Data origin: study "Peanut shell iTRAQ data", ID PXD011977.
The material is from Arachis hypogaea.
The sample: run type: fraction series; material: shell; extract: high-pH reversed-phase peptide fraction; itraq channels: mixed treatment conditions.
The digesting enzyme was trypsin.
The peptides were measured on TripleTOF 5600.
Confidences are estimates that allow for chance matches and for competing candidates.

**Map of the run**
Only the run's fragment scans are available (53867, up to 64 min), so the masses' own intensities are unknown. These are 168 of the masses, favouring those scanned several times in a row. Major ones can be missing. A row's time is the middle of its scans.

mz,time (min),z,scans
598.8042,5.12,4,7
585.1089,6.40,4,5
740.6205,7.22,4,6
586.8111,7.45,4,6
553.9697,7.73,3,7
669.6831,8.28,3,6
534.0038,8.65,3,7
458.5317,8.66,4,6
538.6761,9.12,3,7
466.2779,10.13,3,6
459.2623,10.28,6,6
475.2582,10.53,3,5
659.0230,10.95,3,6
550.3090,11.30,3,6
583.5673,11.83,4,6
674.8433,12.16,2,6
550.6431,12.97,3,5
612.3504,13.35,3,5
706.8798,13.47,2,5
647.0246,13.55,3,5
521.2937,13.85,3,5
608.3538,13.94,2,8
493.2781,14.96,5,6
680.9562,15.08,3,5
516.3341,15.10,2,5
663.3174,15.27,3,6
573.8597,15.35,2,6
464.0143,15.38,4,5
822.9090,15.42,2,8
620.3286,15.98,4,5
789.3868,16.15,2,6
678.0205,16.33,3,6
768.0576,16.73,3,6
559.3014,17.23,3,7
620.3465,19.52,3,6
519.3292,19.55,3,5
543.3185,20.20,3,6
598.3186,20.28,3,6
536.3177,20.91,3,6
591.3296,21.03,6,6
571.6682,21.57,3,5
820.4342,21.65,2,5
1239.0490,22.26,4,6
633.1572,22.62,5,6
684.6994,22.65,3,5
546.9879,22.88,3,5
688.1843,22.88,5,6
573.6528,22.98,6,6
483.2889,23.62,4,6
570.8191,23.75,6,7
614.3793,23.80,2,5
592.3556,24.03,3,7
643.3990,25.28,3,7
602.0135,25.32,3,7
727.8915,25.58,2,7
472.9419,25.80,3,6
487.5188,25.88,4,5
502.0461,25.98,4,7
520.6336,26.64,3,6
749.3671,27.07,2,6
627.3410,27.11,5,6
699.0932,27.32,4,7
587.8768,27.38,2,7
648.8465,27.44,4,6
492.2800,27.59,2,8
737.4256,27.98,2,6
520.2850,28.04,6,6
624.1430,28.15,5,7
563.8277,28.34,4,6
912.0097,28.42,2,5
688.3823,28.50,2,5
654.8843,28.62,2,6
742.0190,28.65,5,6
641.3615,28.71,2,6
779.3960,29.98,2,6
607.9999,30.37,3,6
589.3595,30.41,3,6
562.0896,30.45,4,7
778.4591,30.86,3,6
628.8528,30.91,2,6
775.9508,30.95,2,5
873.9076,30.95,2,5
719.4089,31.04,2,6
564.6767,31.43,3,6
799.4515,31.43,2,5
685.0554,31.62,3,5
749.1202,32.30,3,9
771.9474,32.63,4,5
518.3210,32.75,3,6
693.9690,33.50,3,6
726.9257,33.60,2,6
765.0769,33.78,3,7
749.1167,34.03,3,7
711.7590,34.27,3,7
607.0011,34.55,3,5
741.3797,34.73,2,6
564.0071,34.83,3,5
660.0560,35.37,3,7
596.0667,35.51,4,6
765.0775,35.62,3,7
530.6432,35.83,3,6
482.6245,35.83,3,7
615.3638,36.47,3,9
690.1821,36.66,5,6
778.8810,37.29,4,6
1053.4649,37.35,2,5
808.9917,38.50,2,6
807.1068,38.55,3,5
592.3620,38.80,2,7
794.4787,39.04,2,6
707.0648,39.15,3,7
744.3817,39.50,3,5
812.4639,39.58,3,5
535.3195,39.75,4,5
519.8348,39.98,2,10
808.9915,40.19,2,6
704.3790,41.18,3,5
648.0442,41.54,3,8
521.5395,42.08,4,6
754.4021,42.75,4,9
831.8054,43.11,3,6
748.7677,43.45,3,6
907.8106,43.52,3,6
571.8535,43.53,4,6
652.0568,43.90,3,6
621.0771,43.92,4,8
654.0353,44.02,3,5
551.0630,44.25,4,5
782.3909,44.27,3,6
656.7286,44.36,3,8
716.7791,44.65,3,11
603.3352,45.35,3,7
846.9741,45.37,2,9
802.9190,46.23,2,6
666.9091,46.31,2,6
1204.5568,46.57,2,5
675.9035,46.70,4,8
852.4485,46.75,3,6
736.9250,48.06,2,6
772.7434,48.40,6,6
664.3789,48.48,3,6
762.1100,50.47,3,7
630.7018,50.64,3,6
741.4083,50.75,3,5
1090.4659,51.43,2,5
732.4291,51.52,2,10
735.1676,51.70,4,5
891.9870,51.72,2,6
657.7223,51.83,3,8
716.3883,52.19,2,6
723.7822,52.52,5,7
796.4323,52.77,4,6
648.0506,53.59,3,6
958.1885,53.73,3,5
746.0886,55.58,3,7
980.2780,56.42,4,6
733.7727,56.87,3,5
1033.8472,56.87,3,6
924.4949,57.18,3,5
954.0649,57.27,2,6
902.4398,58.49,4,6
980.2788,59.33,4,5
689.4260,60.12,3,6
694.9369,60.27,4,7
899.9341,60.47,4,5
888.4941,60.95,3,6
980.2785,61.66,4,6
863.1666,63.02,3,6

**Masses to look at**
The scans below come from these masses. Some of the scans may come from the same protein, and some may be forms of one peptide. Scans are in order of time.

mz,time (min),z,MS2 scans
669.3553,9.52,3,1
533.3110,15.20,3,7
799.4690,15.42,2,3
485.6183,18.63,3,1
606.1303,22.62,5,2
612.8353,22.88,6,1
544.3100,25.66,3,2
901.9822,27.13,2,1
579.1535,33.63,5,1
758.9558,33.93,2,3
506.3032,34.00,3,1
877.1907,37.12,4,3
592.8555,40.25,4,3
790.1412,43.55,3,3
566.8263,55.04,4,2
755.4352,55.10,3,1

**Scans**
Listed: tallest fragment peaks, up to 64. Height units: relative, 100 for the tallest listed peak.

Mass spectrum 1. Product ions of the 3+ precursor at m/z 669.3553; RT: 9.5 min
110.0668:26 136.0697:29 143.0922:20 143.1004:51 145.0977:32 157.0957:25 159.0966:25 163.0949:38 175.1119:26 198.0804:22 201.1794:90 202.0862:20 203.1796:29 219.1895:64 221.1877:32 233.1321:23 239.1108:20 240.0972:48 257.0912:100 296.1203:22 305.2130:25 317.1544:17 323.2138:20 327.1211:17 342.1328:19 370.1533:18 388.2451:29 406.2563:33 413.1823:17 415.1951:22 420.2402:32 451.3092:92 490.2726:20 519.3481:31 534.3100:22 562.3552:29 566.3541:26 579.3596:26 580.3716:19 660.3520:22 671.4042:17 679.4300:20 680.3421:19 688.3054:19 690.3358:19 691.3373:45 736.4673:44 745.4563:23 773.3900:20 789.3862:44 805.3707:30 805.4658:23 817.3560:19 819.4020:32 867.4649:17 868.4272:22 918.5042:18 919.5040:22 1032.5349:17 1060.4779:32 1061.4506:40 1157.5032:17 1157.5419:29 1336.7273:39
Matched peaks:
y_1: 451.3092
y_2: 566.3541
y_3: 679.4300
b_4: 680.3421
b_6: 868.4272
b_9: 1157.5032
Rank 1: [+304.2054]-SSNSSTSSDLGIDK[+304.2054]
Estimated probability: 90%
From: K Homology domain-containing protein (Ahy_B08g094449, A0A444Y905)

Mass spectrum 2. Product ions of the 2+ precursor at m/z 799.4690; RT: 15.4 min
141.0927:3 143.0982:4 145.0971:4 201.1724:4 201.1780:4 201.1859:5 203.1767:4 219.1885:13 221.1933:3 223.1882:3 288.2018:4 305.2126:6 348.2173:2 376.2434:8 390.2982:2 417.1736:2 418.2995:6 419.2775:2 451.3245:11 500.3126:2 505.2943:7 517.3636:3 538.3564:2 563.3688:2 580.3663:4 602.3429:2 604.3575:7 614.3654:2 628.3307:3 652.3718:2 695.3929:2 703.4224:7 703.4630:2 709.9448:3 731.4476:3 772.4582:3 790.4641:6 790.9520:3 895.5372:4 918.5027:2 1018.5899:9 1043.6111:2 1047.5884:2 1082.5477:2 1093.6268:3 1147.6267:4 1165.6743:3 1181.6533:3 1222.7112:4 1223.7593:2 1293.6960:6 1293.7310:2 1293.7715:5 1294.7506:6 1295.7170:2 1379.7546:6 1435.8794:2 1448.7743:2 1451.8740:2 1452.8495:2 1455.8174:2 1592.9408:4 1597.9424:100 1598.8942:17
Matched peaks:
y_1: 451.3245
y_2: 580.3663
y_3: 695.3929
y_7: 1093.6268
b_1: 376.2434
b_2: 505.2943
b_3: 604.3575
b_4: 703.4224
b_5: 790.4641
b_7: 1018.5899
b_8: 1147.6267
b_5-H2O: 772.4582
precursor-NH3 2+: 790.9520
precursor: 1597.9424
intact tag: 305.2126
Rank 1: [+304.2054]-AEVVSLDEK[+304.2054]
Estimated probability: 99%
From: 3-dehydroquinate synthase, chloroplastic (Ahy_Scaffold1g107126, A0A444WUN5)

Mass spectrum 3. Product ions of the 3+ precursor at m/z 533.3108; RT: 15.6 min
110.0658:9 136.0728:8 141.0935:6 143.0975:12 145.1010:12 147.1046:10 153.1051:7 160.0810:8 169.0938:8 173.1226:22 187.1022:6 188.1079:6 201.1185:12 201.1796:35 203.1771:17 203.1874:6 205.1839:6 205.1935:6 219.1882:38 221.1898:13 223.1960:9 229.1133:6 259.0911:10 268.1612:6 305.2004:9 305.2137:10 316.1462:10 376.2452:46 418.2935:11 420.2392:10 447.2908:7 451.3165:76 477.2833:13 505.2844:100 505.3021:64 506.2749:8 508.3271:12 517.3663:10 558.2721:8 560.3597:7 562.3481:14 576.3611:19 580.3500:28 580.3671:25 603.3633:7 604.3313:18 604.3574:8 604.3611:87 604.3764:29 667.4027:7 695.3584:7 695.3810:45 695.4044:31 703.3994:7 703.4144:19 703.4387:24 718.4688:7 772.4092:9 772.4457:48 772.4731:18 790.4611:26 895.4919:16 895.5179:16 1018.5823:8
Same neutral mass as scan 2, at another charge and at about the same time. Shared peaks include that scan's b_2, b_3, b_4, b_5, b_7, y_1, y_2 and y_3.
Matched peaks:
y_1: 451.3165
y_2: 580.3671
y_3: 695.3810
y_5: 895.4919
b_1: 376.2452
b_2: 505.2844
b_3: 604.3611
b_4: 703.4387
b_5: 790.4611
b_7: 1018.5823
y_2-H2O: 562.3481
b_5-H2O: 772.4457
a_3: 576.3611
intact tag: 305.2137
Rank 1: [+304.2054]-AEVVSLDEK[+304.2054]
Estimated probability: 99%
From: 3-dehydroquinate synthase, chloroplastic (Ahy_Scaffold1g107126, A0A444WUN5)

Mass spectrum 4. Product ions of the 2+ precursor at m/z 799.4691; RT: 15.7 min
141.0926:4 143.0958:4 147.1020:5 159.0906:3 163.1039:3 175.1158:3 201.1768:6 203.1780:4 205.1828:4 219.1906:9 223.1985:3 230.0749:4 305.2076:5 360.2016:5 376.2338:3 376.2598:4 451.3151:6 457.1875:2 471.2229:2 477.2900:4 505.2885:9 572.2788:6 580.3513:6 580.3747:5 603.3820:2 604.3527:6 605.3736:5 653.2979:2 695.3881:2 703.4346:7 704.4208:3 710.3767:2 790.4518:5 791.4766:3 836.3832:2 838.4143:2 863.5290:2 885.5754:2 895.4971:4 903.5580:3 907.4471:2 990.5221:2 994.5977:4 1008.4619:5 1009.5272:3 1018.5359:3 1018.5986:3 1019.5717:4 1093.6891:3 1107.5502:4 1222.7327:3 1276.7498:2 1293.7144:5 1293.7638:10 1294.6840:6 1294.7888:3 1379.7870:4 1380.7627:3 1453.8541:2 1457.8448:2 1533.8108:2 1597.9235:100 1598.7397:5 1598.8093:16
The same precursor as scan 2 and at about the same time. The peaks in common include that scan's b_2, b_3, b_4, b_5, y_1 and y_3.
Matched peaks:
y_1: 451.3151
y_2: 580.3513
y_3: 695.3881
y_5: 895.4971
b_2: 505.2885
b_3: 604.3527
b_4: 703.4346
b_5: 790.4518
b_6: 903.5580
a_2: 477.2900
precursor: 1597.9235
intact tag: 305.2076
Rank 1: [+304.2054]-AEVVSLDEK[+304.2054]
Estimated probability: 90%
From: 3-dehydroquinate synthase, chloroplastic (Ahy_Scaffold1g107126, A0A444WUN5)

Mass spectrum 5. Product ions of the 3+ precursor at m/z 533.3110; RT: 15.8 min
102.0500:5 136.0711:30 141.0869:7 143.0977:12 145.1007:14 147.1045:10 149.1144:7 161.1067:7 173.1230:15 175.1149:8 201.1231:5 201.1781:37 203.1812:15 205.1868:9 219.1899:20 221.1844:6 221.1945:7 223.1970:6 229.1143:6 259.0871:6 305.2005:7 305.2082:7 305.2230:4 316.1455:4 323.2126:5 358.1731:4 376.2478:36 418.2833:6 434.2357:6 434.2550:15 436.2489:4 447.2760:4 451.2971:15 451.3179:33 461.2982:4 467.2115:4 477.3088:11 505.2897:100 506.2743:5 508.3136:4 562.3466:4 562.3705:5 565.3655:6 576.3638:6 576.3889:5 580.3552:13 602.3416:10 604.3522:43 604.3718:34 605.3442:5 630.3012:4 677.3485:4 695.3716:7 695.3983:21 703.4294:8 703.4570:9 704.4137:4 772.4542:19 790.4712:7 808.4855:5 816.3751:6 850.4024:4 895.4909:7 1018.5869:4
Same precursor as scan 3 and at about the same time. Shared peaks include scan 3's b_2, b_3, b_4, b_5, b_7, y_1, y_2 and y_5.
Matched peaks:
y_1: 451.3179
y_2: 580.3552
y_3: 695.3983
y_4: 808.4855
y_5: 895.4909
b_1: 376.2478
b_2: 505.2897
b_3: 604.3522
b_4: 703.4294
b_5: 790.4712
b_7: 1018.5869
y_2-H2O: 562.3466
b_5-H2O: 772.4542
a_3: 576.3638
internal SL: 201.1231
Rank 1: [+304.2054]-AEVVSLDEK[+304.2054]
Estimated probability: 99%
From: 3-dehydroquinate synthase, chloroplastic (Ahy_Scaffold1g107126, A0A444WUN5)

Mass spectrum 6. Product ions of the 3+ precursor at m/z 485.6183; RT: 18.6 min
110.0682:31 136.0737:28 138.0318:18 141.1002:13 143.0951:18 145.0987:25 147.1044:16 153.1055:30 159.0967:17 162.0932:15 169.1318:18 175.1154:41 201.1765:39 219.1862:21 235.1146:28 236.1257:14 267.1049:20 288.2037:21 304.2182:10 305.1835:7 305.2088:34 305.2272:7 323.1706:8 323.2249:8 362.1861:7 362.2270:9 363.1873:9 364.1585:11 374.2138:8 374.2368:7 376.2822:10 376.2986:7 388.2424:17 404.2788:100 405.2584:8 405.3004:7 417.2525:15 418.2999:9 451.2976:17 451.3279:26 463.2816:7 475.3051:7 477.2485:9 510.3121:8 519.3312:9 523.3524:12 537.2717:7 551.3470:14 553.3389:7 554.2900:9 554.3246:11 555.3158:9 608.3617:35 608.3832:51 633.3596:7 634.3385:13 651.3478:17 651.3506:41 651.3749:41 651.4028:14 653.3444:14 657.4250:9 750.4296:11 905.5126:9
Matched peaks:
y_2: 288.2037
y_3: 417.2525
y_5: 651.3506
y_6: 750.4296
b_1: 404.2788
b_2: 551.3470
b_3: 608.3617
y_4-NH3: 537.2717
y_5-NH3: 634.3385
a_1: 376.2822
a_2: 523.3524
internal PHE: 364.1585
intact tag: 305.2088
Rank 1: [+304.2054]-VFGPVPHELR
Estimated probability: 85%
Next best: other - 15%
From: 50S ribosomal protein (Ahy_A01g004134, A0A445EV02)

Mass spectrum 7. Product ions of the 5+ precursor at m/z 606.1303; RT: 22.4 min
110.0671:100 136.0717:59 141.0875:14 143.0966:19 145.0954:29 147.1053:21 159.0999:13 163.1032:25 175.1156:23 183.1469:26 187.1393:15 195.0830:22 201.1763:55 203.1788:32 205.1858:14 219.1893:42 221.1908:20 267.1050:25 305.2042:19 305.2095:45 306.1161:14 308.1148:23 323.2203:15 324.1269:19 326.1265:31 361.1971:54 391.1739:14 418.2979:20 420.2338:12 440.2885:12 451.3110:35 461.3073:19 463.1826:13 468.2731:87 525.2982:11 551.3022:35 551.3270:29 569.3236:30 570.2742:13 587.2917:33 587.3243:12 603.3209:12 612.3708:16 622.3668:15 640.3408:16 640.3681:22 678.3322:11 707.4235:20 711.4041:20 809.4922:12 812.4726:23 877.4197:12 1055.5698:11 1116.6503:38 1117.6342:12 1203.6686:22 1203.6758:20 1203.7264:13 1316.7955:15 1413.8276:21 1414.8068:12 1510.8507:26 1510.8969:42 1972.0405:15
Matched peaks:
y_1: 175.1156
y_2: 361.1971
y_4: 587.2917
y_6: 1116.6503
y_7: 1203.6758
y_9: 1413.8276
y_9 2+: 707.4235
y_10: 1510.8507
b_1: 468.2731
b_2: 569.3236
b_3: 640.3681
b_4: 711.4041
y_4-NH3: 570.2742
b_2-H2O: 551.3022
b_8-H2O 2+: 587.3243
a_1: 440.2885
a_3: 612.3708
internal HGM: 326.1265
intact tag: 305.2095
Rank 1: [+304.2054]-YTAATLEHGMHPPISPK[+304.2054]PEWR
Estimated probability: 99%
From: phosphoenolpyruvate carboxylase (Ahy_A03g014768, A0A445DYI0)

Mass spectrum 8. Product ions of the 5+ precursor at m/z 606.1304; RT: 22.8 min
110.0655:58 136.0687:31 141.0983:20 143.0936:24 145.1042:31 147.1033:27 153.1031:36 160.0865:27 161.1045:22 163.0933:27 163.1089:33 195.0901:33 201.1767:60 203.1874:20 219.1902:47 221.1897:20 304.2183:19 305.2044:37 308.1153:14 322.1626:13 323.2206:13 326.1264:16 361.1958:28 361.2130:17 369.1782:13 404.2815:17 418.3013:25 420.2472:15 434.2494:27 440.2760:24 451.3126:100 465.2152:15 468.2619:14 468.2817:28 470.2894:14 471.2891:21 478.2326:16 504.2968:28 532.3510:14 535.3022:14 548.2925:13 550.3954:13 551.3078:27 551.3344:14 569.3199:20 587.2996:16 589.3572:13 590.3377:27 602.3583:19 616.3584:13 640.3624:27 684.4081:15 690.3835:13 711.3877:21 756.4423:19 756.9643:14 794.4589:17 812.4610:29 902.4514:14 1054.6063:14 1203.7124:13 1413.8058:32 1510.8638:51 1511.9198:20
The same precursor as scan 7 and at about the same time. The peaks in common include scan 7's b_1, b_2, b_3, b_4, y_2, y_4, y_9 and y_10.
Matched peaks:
y_2: 361.1958
y_4: 587.2996
y_9: 1413.8058
y_10: 1510.8638
y_10 3+: 504.2968
b_1: 468.2817
b_2: 569.3199
b_3: 640.3624
b_4: 711.3877
b_5: 812.4610
b_2-H2O: 551.3078
a_1: 440.2760
internal HGM: 326.1264
Rank 1: [+304.2054]-YTAATLEHGMHPPISPK[+304.2054]PEWR
Estimated probability: 90%
From: phosphoenolpyruvate carboxylase (Ahy_A03g014768, A0A445DYI0)

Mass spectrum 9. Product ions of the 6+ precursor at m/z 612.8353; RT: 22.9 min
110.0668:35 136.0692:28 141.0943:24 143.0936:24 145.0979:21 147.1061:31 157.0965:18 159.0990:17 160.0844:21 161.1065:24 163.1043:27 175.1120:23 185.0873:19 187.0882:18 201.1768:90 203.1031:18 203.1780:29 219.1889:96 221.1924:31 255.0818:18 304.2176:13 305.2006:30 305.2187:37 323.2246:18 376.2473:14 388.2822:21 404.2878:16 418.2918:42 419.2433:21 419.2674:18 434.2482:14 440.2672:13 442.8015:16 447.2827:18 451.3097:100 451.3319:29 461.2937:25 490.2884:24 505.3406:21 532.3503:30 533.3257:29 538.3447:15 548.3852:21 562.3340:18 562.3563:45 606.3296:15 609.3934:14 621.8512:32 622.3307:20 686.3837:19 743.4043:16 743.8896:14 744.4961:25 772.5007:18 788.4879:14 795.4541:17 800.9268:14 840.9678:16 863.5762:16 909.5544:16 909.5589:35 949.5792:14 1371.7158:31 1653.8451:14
Matched peaks:
y_1: 451.3097
b_3: 909.5589
b_6 2+: 621.8512
b_7: 1371.7158
b_7 2+: 686.3837
b_8 2+: 743.4043
b_10-NH3: 1653.8451
Rank 1: [+304.2054]-K[+304.2054]GDFADENNATTESDIEETLK[+304.2054]K[+304.2054]
Estimated probability: 60%
Next best: other - 40%
From: phosphoenolpyruvate carboxylase (Ahy_A03g014768, A0A445DYI0), if the peptide is right

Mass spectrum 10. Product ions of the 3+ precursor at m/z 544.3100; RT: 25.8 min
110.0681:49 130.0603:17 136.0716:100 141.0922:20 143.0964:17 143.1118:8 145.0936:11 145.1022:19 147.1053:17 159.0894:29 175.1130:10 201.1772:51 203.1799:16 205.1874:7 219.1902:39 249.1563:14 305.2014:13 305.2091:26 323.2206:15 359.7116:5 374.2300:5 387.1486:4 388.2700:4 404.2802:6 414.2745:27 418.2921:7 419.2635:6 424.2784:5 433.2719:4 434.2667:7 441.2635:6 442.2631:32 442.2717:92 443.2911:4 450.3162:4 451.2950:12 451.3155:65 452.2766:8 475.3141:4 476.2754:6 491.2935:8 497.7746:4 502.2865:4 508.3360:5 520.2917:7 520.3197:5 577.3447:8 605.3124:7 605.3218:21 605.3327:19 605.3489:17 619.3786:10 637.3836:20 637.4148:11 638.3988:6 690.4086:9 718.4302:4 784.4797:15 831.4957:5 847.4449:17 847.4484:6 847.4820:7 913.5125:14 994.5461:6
Matched peaks:
y_1: 451.3155
y_3: 784.4797
y_4: 913.5125
b_1: 442.2717
b_2: 605.3327
b_3: 718.4302
b_3 2+: 359.7116
b_4: 847.4484
b_5: 994.5461
b_5 2+: 497.7746
a_1: 414.2745
a_2: 577.3447
immonium W: 159.0894
Rank 1: [+304.2054]-HYIEFWK[+304.2054]
Estimated probability: 99%
From: phosphoenolpyruvate carboxylase (Ahy_A03g014768, A0A445DYI0)

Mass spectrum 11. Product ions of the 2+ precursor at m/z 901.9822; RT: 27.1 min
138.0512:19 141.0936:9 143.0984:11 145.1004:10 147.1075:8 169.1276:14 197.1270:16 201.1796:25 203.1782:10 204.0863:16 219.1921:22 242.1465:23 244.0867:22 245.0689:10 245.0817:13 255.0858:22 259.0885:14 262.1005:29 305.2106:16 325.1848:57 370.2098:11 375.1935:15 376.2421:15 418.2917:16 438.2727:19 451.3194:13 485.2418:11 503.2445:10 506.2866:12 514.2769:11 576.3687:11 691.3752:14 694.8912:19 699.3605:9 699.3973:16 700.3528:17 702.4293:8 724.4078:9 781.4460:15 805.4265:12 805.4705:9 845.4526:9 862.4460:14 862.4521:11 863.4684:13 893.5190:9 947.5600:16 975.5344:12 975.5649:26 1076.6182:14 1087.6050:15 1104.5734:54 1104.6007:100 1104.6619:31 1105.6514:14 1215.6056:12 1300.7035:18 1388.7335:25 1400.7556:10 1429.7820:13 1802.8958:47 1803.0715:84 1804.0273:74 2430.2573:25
Matched peaks:
y_2: 262.1005
y_3: 375.1935
y_4: 503.2445
y_6: 699.3605
b_1: 376.2421
b_3: 576.3687
b_4: 691.3752
b_5: 805.4265
b_6: 862.4521
b_7: 975.5344
b_8: 1104.5734
b_10: 1300.7035
y_2-H2O: 244.0867
y_2-NH3: 245.0817
y_4-H2O: 485.2418
intact tag: 305.2106
Rank 1: [+304.2054]-ASIDNGLEPVQIQD
Estimated probability: 99%
From: Uncharacterized protein (Ahy_A05g021779, A0A445CYG4)

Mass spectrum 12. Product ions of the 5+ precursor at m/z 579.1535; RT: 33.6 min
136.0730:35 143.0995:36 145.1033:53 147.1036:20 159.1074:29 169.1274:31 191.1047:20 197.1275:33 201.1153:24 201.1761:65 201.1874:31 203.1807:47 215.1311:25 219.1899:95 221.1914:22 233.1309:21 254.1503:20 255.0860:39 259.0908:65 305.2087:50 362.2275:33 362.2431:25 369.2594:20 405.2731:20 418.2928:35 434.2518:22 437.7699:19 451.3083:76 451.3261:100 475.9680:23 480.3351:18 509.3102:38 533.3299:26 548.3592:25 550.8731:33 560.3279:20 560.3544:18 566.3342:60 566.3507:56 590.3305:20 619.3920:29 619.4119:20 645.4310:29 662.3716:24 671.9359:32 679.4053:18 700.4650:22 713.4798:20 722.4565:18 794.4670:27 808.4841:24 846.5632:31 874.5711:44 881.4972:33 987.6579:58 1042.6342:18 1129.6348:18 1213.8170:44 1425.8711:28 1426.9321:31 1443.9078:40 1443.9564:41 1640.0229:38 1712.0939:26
Matched peaks:
y_1: 451.3261
y_2: 566.3507
y_4: 794.4670
y_5: 881.4972
b_1 2+: 369.2594
b_2: 874.5711
b_3: 987.6579
b_4 2+: 550.8731
b_5: 1213.8170
b_5 3+: 405.2731
b_6 2+: 671.9359
b_7: 1443.9078
b_7 2+: 722.4565
b_9: 1640.0229
a_2: 846.5632
Rank 1: [+304.2054]-K[+304.2054]HILLETPVALSVSDLDK[+304.2054] picked at isotope +1
Estimated probability: 99%
From: Uncharacterized protein (Ahy_A05g021779, A0A445CYG4)

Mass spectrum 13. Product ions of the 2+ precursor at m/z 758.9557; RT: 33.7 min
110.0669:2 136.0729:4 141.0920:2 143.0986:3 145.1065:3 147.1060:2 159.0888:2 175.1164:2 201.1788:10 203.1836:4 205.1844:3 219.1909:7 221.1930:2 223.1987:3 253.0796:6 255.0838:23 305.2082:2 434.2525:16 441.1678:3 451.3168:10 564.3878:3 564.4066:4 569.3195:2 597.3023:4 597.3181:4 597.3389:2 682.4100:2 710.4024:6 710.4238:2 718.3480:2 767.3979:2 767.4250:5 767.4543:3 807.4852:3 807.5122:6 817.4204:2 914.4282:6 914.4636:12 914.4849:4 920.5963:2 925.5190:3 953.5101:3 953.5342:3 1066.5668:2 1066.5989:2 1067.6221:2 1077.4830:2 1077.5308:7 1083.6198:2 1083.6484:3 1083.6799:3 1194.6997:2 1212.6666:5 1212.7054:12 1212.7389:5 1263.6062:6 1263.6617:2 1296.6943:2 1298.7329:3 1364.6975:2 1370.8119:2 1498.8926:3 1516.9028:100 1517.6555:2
Matched peaks:
y_1: 451.3168
y_2: 564.4066
y_4: 807.5122
y_5: 920.5963
y_6: 1083.6484
b_1: 434.2525
b_2: 597.3181
b_3: 710.4024
b_4: 767.4250
b_5: 953.5101
b_6: 1066.5989
a_2: 569.3195
a_3: 682.4100
precursor: 1516.9028
immonium Y: 136.0729
immonium W: 159.0888
Rank 1: [+304.2054]-EYLGWLK[+304.2054]
Estimated probability: 99%
From: Mitochondrial glycoprotein (Ahy_A04g019605, A0A445DGA7)

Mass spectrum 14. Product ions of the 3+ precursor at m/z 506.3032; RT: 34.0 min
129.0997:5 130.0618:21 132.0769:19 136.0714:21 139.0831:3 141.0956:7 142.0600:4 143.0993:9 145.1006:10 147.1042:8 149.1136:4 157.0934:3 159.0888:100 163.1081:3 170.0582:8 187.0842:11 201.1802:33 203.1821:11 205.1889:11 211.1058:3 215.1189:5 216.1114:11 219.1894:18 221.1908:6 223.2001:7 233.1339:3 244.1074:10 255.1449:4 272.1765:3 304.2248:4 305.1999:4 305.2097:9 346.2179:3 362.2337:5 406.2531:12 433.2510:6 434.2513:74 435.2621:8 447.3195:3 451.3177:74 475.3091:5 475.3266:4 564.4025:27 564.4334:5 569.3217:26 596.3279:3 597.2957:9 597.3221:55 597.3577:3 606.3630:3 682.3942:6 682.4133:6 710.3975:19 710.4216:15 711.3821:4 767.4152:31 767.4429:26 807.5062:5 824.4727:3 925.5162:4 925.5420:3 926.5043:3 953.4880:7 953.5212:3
Same neutral mass as scan 13, in a different charge state and at about the same time. The peaks in common include that scan's b_1, b_2, b_3, b_4, y_1, y_2 and y_4.
Matched peaks:
y_1: 451.3177
y_2: 564.4025
y_4: 807.5062
b_1: 434.2513
b_2: 597.3221
b_3: 710.3975
b_4: 767.4152
b_5: 953.4880
a_1: 406.2531
a_2: 569.3217
a_3: 682.4133
internal GW-CO: 216.1114
internal GW: 244.1074
immonium W: 159.0888
intact tag: 305.2097
Rank 1: [+304.2054]-EYLGWLK[+304.2054]
Estimated probability: 98%
From: Mitochondrial glycoprotein (Ahy_A04g019605, A0A445DGA7)

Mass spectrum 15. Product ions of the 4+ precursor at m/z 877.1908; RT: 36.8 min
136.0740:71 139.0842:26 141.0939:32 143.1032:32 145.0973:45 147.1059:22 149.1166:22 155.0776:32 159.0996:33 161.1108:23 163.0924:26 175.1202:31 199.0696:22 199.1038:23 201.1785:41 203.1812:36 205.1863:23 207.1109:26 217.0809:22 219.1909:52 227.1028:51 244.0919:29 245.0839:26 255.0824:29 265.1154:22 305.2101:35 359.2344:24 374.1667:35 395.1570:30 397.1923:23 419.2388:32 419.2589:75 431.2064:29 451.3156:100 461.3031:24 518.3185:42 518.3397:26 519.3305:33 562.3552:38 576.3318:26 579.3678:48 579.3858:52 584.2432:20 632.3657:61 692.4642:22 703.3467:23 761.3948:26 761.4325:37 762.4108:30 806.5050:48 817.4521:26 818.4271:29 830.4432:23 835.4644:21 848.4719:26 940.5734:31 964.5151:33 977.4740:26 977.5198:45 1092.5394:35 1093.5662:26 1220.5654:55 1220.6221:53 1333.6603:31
Matched peaks:
y_1: 451.3156
y_2: 579.3678
y_3: 692.4642
y_4: 806.5050
b_1: 419.2589
b_2: 518.3185
b_3: 632.3657
b_4: 761.3948
b_6: 977.4740
b_8: 1220.5654
b_9: 1333.6603
y_2-NH3: 562.3552
b_5-H2O: 830.4432
internal PEF: 374.1667
immonium Y: 136.0740
intact tag: 305.2101
Rank 1: [+304.2054]-NVNESEDQLAYEGPEFTDLDENLQK[+304.2054]
Estimated probability: 90%
From: Mitochondrial glycoprotein (Ahy_A04g019605, A0A445DGA7)

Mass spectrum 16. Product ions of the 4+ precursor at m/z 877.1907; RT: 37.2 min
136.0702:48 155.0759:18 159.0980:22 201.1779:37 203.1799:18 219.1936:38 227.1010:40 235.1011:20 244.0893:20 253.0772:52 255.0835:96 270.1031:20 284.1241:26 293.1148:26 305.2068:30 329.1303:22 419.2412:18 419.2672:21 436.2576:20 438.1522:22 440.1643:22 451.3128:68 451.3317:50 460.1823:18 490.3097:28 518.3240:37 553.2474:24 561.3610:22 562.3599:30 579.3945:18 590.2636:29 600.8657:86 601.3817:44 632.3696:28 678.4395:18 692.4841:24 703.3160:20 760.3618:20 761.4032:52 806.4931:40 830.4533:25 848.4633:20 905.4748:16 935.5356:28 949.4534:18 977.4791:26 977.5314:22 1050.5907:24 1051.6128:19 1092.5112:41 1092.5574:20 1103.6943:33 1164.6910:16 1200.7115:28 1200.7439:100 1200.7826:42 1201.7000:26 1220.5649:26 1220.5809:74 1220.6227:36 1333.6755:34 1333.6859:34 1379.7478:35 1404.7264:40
Same precursor as scan 15 and at about the same time. The peaks in common include that scan's b_2, b_3, b_4, b_6, b_8, b_9, y_1 and y_4.
Matched peaks:
y_1: 451.3128
y_4: 806.4931
y_5: 935.5356
y_6: 1050.5907
y_9: 1379.7478
y_13 2+: 905.4748
b_2: 518.3240
b_3: 632.3696
b_4: 761.4032
b_6: 977.4791
b_7: 1092.5112
b_8: 1220.5649
b_9: 1333.6755
y_2-NH3: 562.3599
internal EGP: 284.1241
Rank 1: [+304.2054]-NVNESEDQLAYEGPEFTDLDENLQK[+304.2054]
Estimated probability: 99%
From: Mitochondrial glycoprotein (Ahy_A04g019605, A0A445DGA7)

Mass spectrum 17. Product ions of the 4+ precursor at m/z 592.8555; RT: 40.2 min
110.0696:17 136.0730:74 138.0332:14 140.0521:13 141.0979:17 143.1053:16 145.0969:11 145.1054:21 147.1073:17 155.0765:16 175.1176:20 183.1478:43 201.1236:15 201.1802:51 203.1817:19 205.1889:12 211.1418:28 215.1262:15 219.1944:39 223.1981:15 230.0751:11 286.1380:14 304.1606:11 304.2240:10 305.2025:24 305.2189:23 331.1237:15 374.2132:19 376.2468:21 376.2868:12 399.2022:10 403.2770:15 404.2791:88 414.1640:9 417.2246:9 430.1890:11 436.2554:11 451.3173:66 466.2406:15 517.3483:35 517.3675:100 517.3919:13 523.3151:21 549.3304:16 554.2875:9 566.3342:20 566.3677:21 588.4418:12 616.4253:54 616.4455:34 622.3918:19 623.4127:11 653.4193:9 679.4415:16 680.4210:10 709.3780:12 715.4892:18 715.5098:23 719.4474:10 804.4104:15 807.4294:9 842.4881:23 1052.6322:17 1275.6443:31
Matched peaks:
y_1: 451.3173
y_2: 566.3342
y_3: 679.4415
y_4: 842.4881
y_6: 1052.6322
b_1: 404.2791
b_2: 517.3675
b_3: 616.4253
b_4: 715.5098
a_1: 376.2868
a_3: 588.4418
internal TNN[+0.9840]: 331.1237
internal VTNN[+0.9840]: 430.1890
immonium Y: 136.0730
Rank 1: [+304.2054]-VLVVTNN[+0.9840]TVAPLYLDK[+304.2054]
Estimated probability: 45%
Next best: [+304.2054]-VLVVTN[+0.9840]NTVAPLYLDK[+304.2054] - 40%; other - 15%
From: 3-dehydroquinate synthase, chloroplastic (Ahy_Scaffold1g107126, A0A444WUN5)

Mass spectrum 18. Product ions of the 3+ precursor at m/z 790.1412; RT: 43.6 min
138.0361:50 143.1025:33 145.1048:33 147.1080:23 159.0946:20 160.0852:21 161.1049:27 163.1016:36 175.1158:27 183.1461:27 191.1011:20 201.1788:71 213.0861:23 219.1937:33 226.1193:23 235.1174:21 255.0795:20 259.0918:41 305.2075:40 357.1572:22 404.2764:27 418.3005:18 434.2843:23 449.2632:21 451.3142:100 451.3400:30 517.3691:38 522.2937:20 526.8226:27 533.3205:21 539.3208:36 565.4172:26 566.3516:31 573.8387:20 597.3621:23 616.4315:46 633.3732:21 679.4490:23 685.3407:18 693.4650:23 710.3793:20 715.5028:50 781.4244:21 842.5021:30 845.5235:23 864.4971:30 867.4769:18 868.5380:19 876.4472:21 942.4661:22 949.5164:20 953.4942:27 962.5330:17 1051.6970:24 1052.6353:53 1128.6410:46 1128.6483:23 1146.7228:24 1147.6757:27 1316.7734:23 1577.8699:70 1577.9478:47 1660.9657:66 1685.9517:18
Matched peaks:
y_1: 451.3142
y_2: 566.3516
y_4: 842.5021
y_6: 1052.6353
y_6 2+: 526.8226
b_1: 404.2764
b_2: 517.3691
b_3: 616.4315
b_4: 715.5028
b_10: 1316.7734
y_1-NH3: 434.2843
b_8-H2O: 1128.6483
Rank 1: [+304.2054]-VLVVTNN[+0.9840]TVAPLYLDK[+304.2054]
Estimated probability: 60%
Next best: [+304.2054]-VLVVTN[+0.9840]NTVAPLYLDK[+304.2054] - 40%
From: 3-dehydroquinate synthase, chloroplastic (Ahy_Scaffold1g107126, A0A444WUN5)

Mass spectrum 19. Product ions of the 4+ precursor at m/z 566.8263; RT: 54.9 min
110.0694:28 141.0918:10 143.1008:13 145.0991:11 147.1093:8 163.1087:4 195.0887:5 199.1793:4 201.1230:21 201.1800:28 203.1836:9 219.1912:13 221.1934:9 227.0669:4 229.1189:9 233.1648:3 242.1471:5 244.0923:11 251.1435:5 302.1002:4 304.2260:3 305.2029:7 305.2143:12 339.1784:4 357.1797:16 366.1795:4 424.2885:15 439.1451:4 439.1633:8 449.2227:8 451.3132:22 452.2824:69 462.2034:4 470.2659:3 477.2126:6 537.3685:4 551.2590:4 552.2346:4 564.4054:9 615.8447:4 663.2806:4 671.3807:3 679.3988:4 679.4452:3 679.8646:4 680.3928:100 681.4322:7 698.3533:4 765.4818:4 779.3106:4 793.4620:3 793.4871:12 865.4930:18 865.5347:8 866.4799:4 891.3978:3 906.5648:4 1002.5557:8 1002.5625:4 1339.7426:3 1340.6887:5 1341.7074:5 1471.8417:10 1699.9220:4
Matched peaks:
y_1: 451.3132
y_2: 564.4054
y_5: 865.4930
y_6: 1002.5557
y_8 2+: 615.8447
y_9 2+: 679.8646
y_12: 1699.9220
b_1: 452.2824
b_3: 680.3928
b_4: 793.4871
b_5: 906.5648
y_9-NH3: 1341.7074
a_1: 424.2885
a_2: 537.3685
a_4: 765.4818
internal HG: 195.0887
internal LD-CO: 201.1230
internal LD: 229.1189
internal QD: 244.0923
internal GED: 302.1002
internal LQD: 357.1797
internal DLH: 366.1795
internal DILQ: 470.2659
immonium H: 110.0694
intact tag: 305.2143
Rank 1: [+304.2054]-FLDILQDLHGEDLK[+304.2054]
Estimated probability: 99%
From: phosphoenolpyruvate carboxylase (Ahy_A03g014768, A0A445DYI0)

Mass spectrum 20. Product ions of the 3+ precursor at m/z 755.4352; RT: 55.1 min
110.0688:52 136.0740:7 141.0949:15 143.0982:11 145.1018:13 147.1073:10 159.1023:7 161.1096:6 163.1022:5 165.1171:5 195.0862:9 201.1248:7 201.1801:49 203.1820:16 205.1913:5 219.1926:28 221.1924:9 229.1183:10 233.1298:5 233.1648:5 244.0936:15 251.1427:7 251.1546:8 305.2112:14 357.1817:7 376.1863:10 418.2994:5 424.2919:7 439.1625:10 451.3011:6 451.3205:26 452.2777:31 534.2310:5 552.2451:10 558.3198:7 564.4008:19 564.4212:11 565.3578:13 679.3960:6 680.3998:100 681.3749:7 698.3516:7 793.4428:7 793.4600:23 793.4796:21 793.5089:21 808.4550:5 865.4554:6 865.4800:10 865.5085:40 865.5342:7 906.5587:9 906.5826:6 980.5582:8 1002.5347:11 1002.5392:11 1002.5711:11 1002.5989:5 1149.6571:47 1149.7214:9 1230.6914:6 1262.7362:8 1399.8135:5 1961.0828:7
The same neutral mass as scan 19, at another charge and at about the same time. Shared peaks include that scan's b_1, b_3, b_4, b_5, y_1, y_2, y_5 and y_6.
Matched peaks:
y_1: 451.3205
y_2: 564.4008
y_5: 865.4800
y_6: 1002.5392
y_7 2+: 558.3198
b_1: 452.2777
b_2: 565.3578
b_3: 680.3998
b_4: 793.4796
b_5: 906.5587
b_7: 1149.6571
b_8: 1262.7362
b_9: 1399.8135
b_11 2+: 793.4428
a_1: 424.2919
internal HG: 195.0862
internal LD-CO: 201.1248
internal LD: 229.1183
internal QD: 244.0936
immonium H: 110.0688
intact tag: 305.2112
Rank 1: [+304.2054]-FLDILQDLHGEDLK[+304.2054]
Estimated probability: 99%
From: phosphoenolpyruvate carboxylase (Ahy_A03g014768, A0A445DYI0)

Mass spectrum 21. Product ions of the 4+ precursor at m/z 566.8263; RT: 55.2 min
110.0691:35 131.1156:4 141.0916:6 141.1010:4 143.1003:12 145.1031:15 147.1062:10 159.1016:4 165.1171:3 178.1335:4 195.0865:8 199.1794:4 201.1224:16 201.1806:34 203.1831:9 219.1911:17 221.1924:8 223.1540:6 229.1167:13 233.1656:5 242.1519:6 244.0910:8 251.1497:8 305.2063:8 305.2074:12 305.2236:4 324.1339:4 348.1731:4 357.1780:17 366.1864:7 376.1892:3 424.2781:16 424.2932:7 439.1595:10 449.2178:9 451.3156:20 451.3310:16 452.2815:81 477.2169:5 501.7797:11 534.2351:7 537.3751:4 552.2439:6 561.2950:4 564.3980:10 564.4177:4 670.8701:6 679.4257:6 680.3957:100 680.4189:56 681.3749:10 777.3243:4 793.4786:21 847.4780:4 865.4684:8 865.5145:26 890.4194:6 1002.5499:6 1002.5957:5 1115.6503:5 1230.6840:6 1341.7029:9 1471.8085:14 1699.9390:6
The same precursor as scan 19 and at about the same time. Shared peaks include that scan's b_1, b_3, b_4, y_1, y_2, y_6 and y_12.
Matched peaks:
y_1: 451.3156
y_2: 564.3980
y_3: 679.4257
y_6: 1002.5499
y_6 2+: 501.7797
y_7: 1115.6503
y_8: 1230.6840
y_10: 1471.8085
y_12: 1699.9390
b_1: 452.2815
b_3: 680.3957
b_4: 793.4786
y_5-H2O: 847.4780
y_9-NH3: 1341.7029
y_9-H2O 2+: 670.8701
a_1: 424.2932
a_2: 537.3751
internal HG: 195.0865
internal LD-CO: 201.1224
internal LH-CO: 223.1540
internal LD: 229.1167
internal LQ: 242.1519
internal QD: 244.0910
internal LH: 251.1497
internal LQD: 357.1780
internal HGED: 439.1595
immonium H: 110.0691
Rank 1: [+304.2054]-FLDILQDLHGEDLK[+304.2054]
Estimated probability: 99%
From: phosphoenolpyruvate carboxylase (Ahy_A03g014768, A0A445DYI0)

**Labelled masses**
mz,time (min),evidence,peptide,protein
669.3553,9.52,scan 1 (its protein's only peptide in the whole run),[+304.2054]-SSNSSTSSDLGIDK[+304.2054],K Homology domain-containing protein (A0A444Y905) (rests on one peptide)
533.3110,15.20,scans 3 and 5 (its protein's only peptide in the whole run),[+304.2054]-AEVVSLDEK[+304.2054],"3-dehydroquinate synthase, chloroplastic (A0A444WUN5) (rests on one peptide)"
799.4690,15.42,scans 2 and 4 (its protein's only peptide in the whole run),[+304.2054]-AEVVSLDEK[+304.2054],"3-dehydroquinate synthase, chloroplastic (A0A444WUN5) (rests on one peptide)"
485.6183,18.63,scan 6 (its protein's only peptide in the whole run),[+304.2054]-VFGPVPHELR,50S ribosomal protein (A0A445EV02) (rests on one peptide)
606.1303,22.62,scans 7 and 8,[+304.2054]-YTAATLEHGMHPPISPK[+304.2054]PEWR,phosphoenolpyruvate carboxylase (A0A445DYI0)
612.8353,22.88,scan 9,[+304.2054]-K[+304.2054]GDFADENNATTESDIEETLK[+304.2054]K[+304.2054] (uncertain),"phosphoenolpyruvate carboxylase (A0A445DYI0), if the peptide is right"
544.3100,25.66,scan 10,[+304.2054]-HYIEFWK[+304.2054],phosphoenolpyruvate carboxylase (A0A445DYI0)
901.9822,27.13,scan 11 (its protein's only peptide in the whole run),[+304.2054]-ASIDNGLEPVQIQD,Uncharacterized protein (A0A445CYG4) (rests on one peptide)
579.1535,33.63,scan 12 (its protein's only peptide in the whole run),[+304.2054]-K[+304.2054]HILLETPVALSVSDLDK[+304.2054] picked at isotope +1,Uncharacterized protein (A0A445CYG4) (rests on one peptide)
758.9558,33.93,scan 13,[+304.2054]-EYLGWLK[+304.2054],Mitochondrial glycoprotein (A0A445DGA7)
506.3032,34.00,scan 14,[+304.2054]-EYLGWLK[+304.2054],Mitochondrial glycoprotein (A0A445DGA7)
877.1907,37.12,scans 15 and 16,[+304.2054]-NVNESEDQLAYEGPEFTDLDENLQK[+304.2054],Mitochondrial glycoprotein (A0A445DGA7)
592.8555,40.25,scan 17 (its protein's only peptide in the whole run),[+304.2054]-VLVVTNN[+0.9840]TVAPLYLDK[+304.2054] (uncertain),"3-dehydroquinate synthase, chloroplastic (A0A444WUN5) (rests on one peptide)"
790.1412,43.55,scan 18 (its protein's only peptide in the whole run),[+304.2054]-VLVVTNN[+0.9840]TVAPLYLDK[+304.2054] (site uncertain),"3-dehydroquinate synthase, chloroplastic (A0A444WUN5) (rests on one peptide)"
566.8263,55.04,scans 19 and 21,[+304.2054]-FLDILQDLHGEDLK[+304.2054],phosphoenolpyruvate carboxylase (A0A445DYI0)
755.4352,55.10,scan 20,[+304.2054]-FLDILQDLHGEDLK[+304.2054],phosphoenolpyruvate carboxylase (A0A445DYI0)

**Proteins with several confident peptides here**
- Scans 2, 3, 4, 5, 17 and 18: 2 peptides of 3-dehydroquinate synthase, chloroplastic (Ahy_Scaffold1g107126, A0A444WUN5). These scans cover residues 113-128 and 305-313 of its 441 residues.
- Scans 7, 8, 10, 19, 20 and 21: 3 peptides of phosphoenolpyruvate carboxylase (Ahy_A03g014768, A0A445DYI0). These scans cover residues 40-53, 352-358 and 699-719 of its 976 residues. Scan 9 may belong here too.
- Scans 11 and 12: 2 peptides of Uncharacterized protein (Ahy_A05g021779, A0A445CYG4). These scans cover residues 97-114 and 349-362 of its 362 residues.
- Scans 13, 14, 15 and 16: 2 peptides of Mitochondrial glycoprotein (Ahy_A04g019605, A0A445DGA7). These scans cover residues 184-208 and 238-244 of its 252 residues.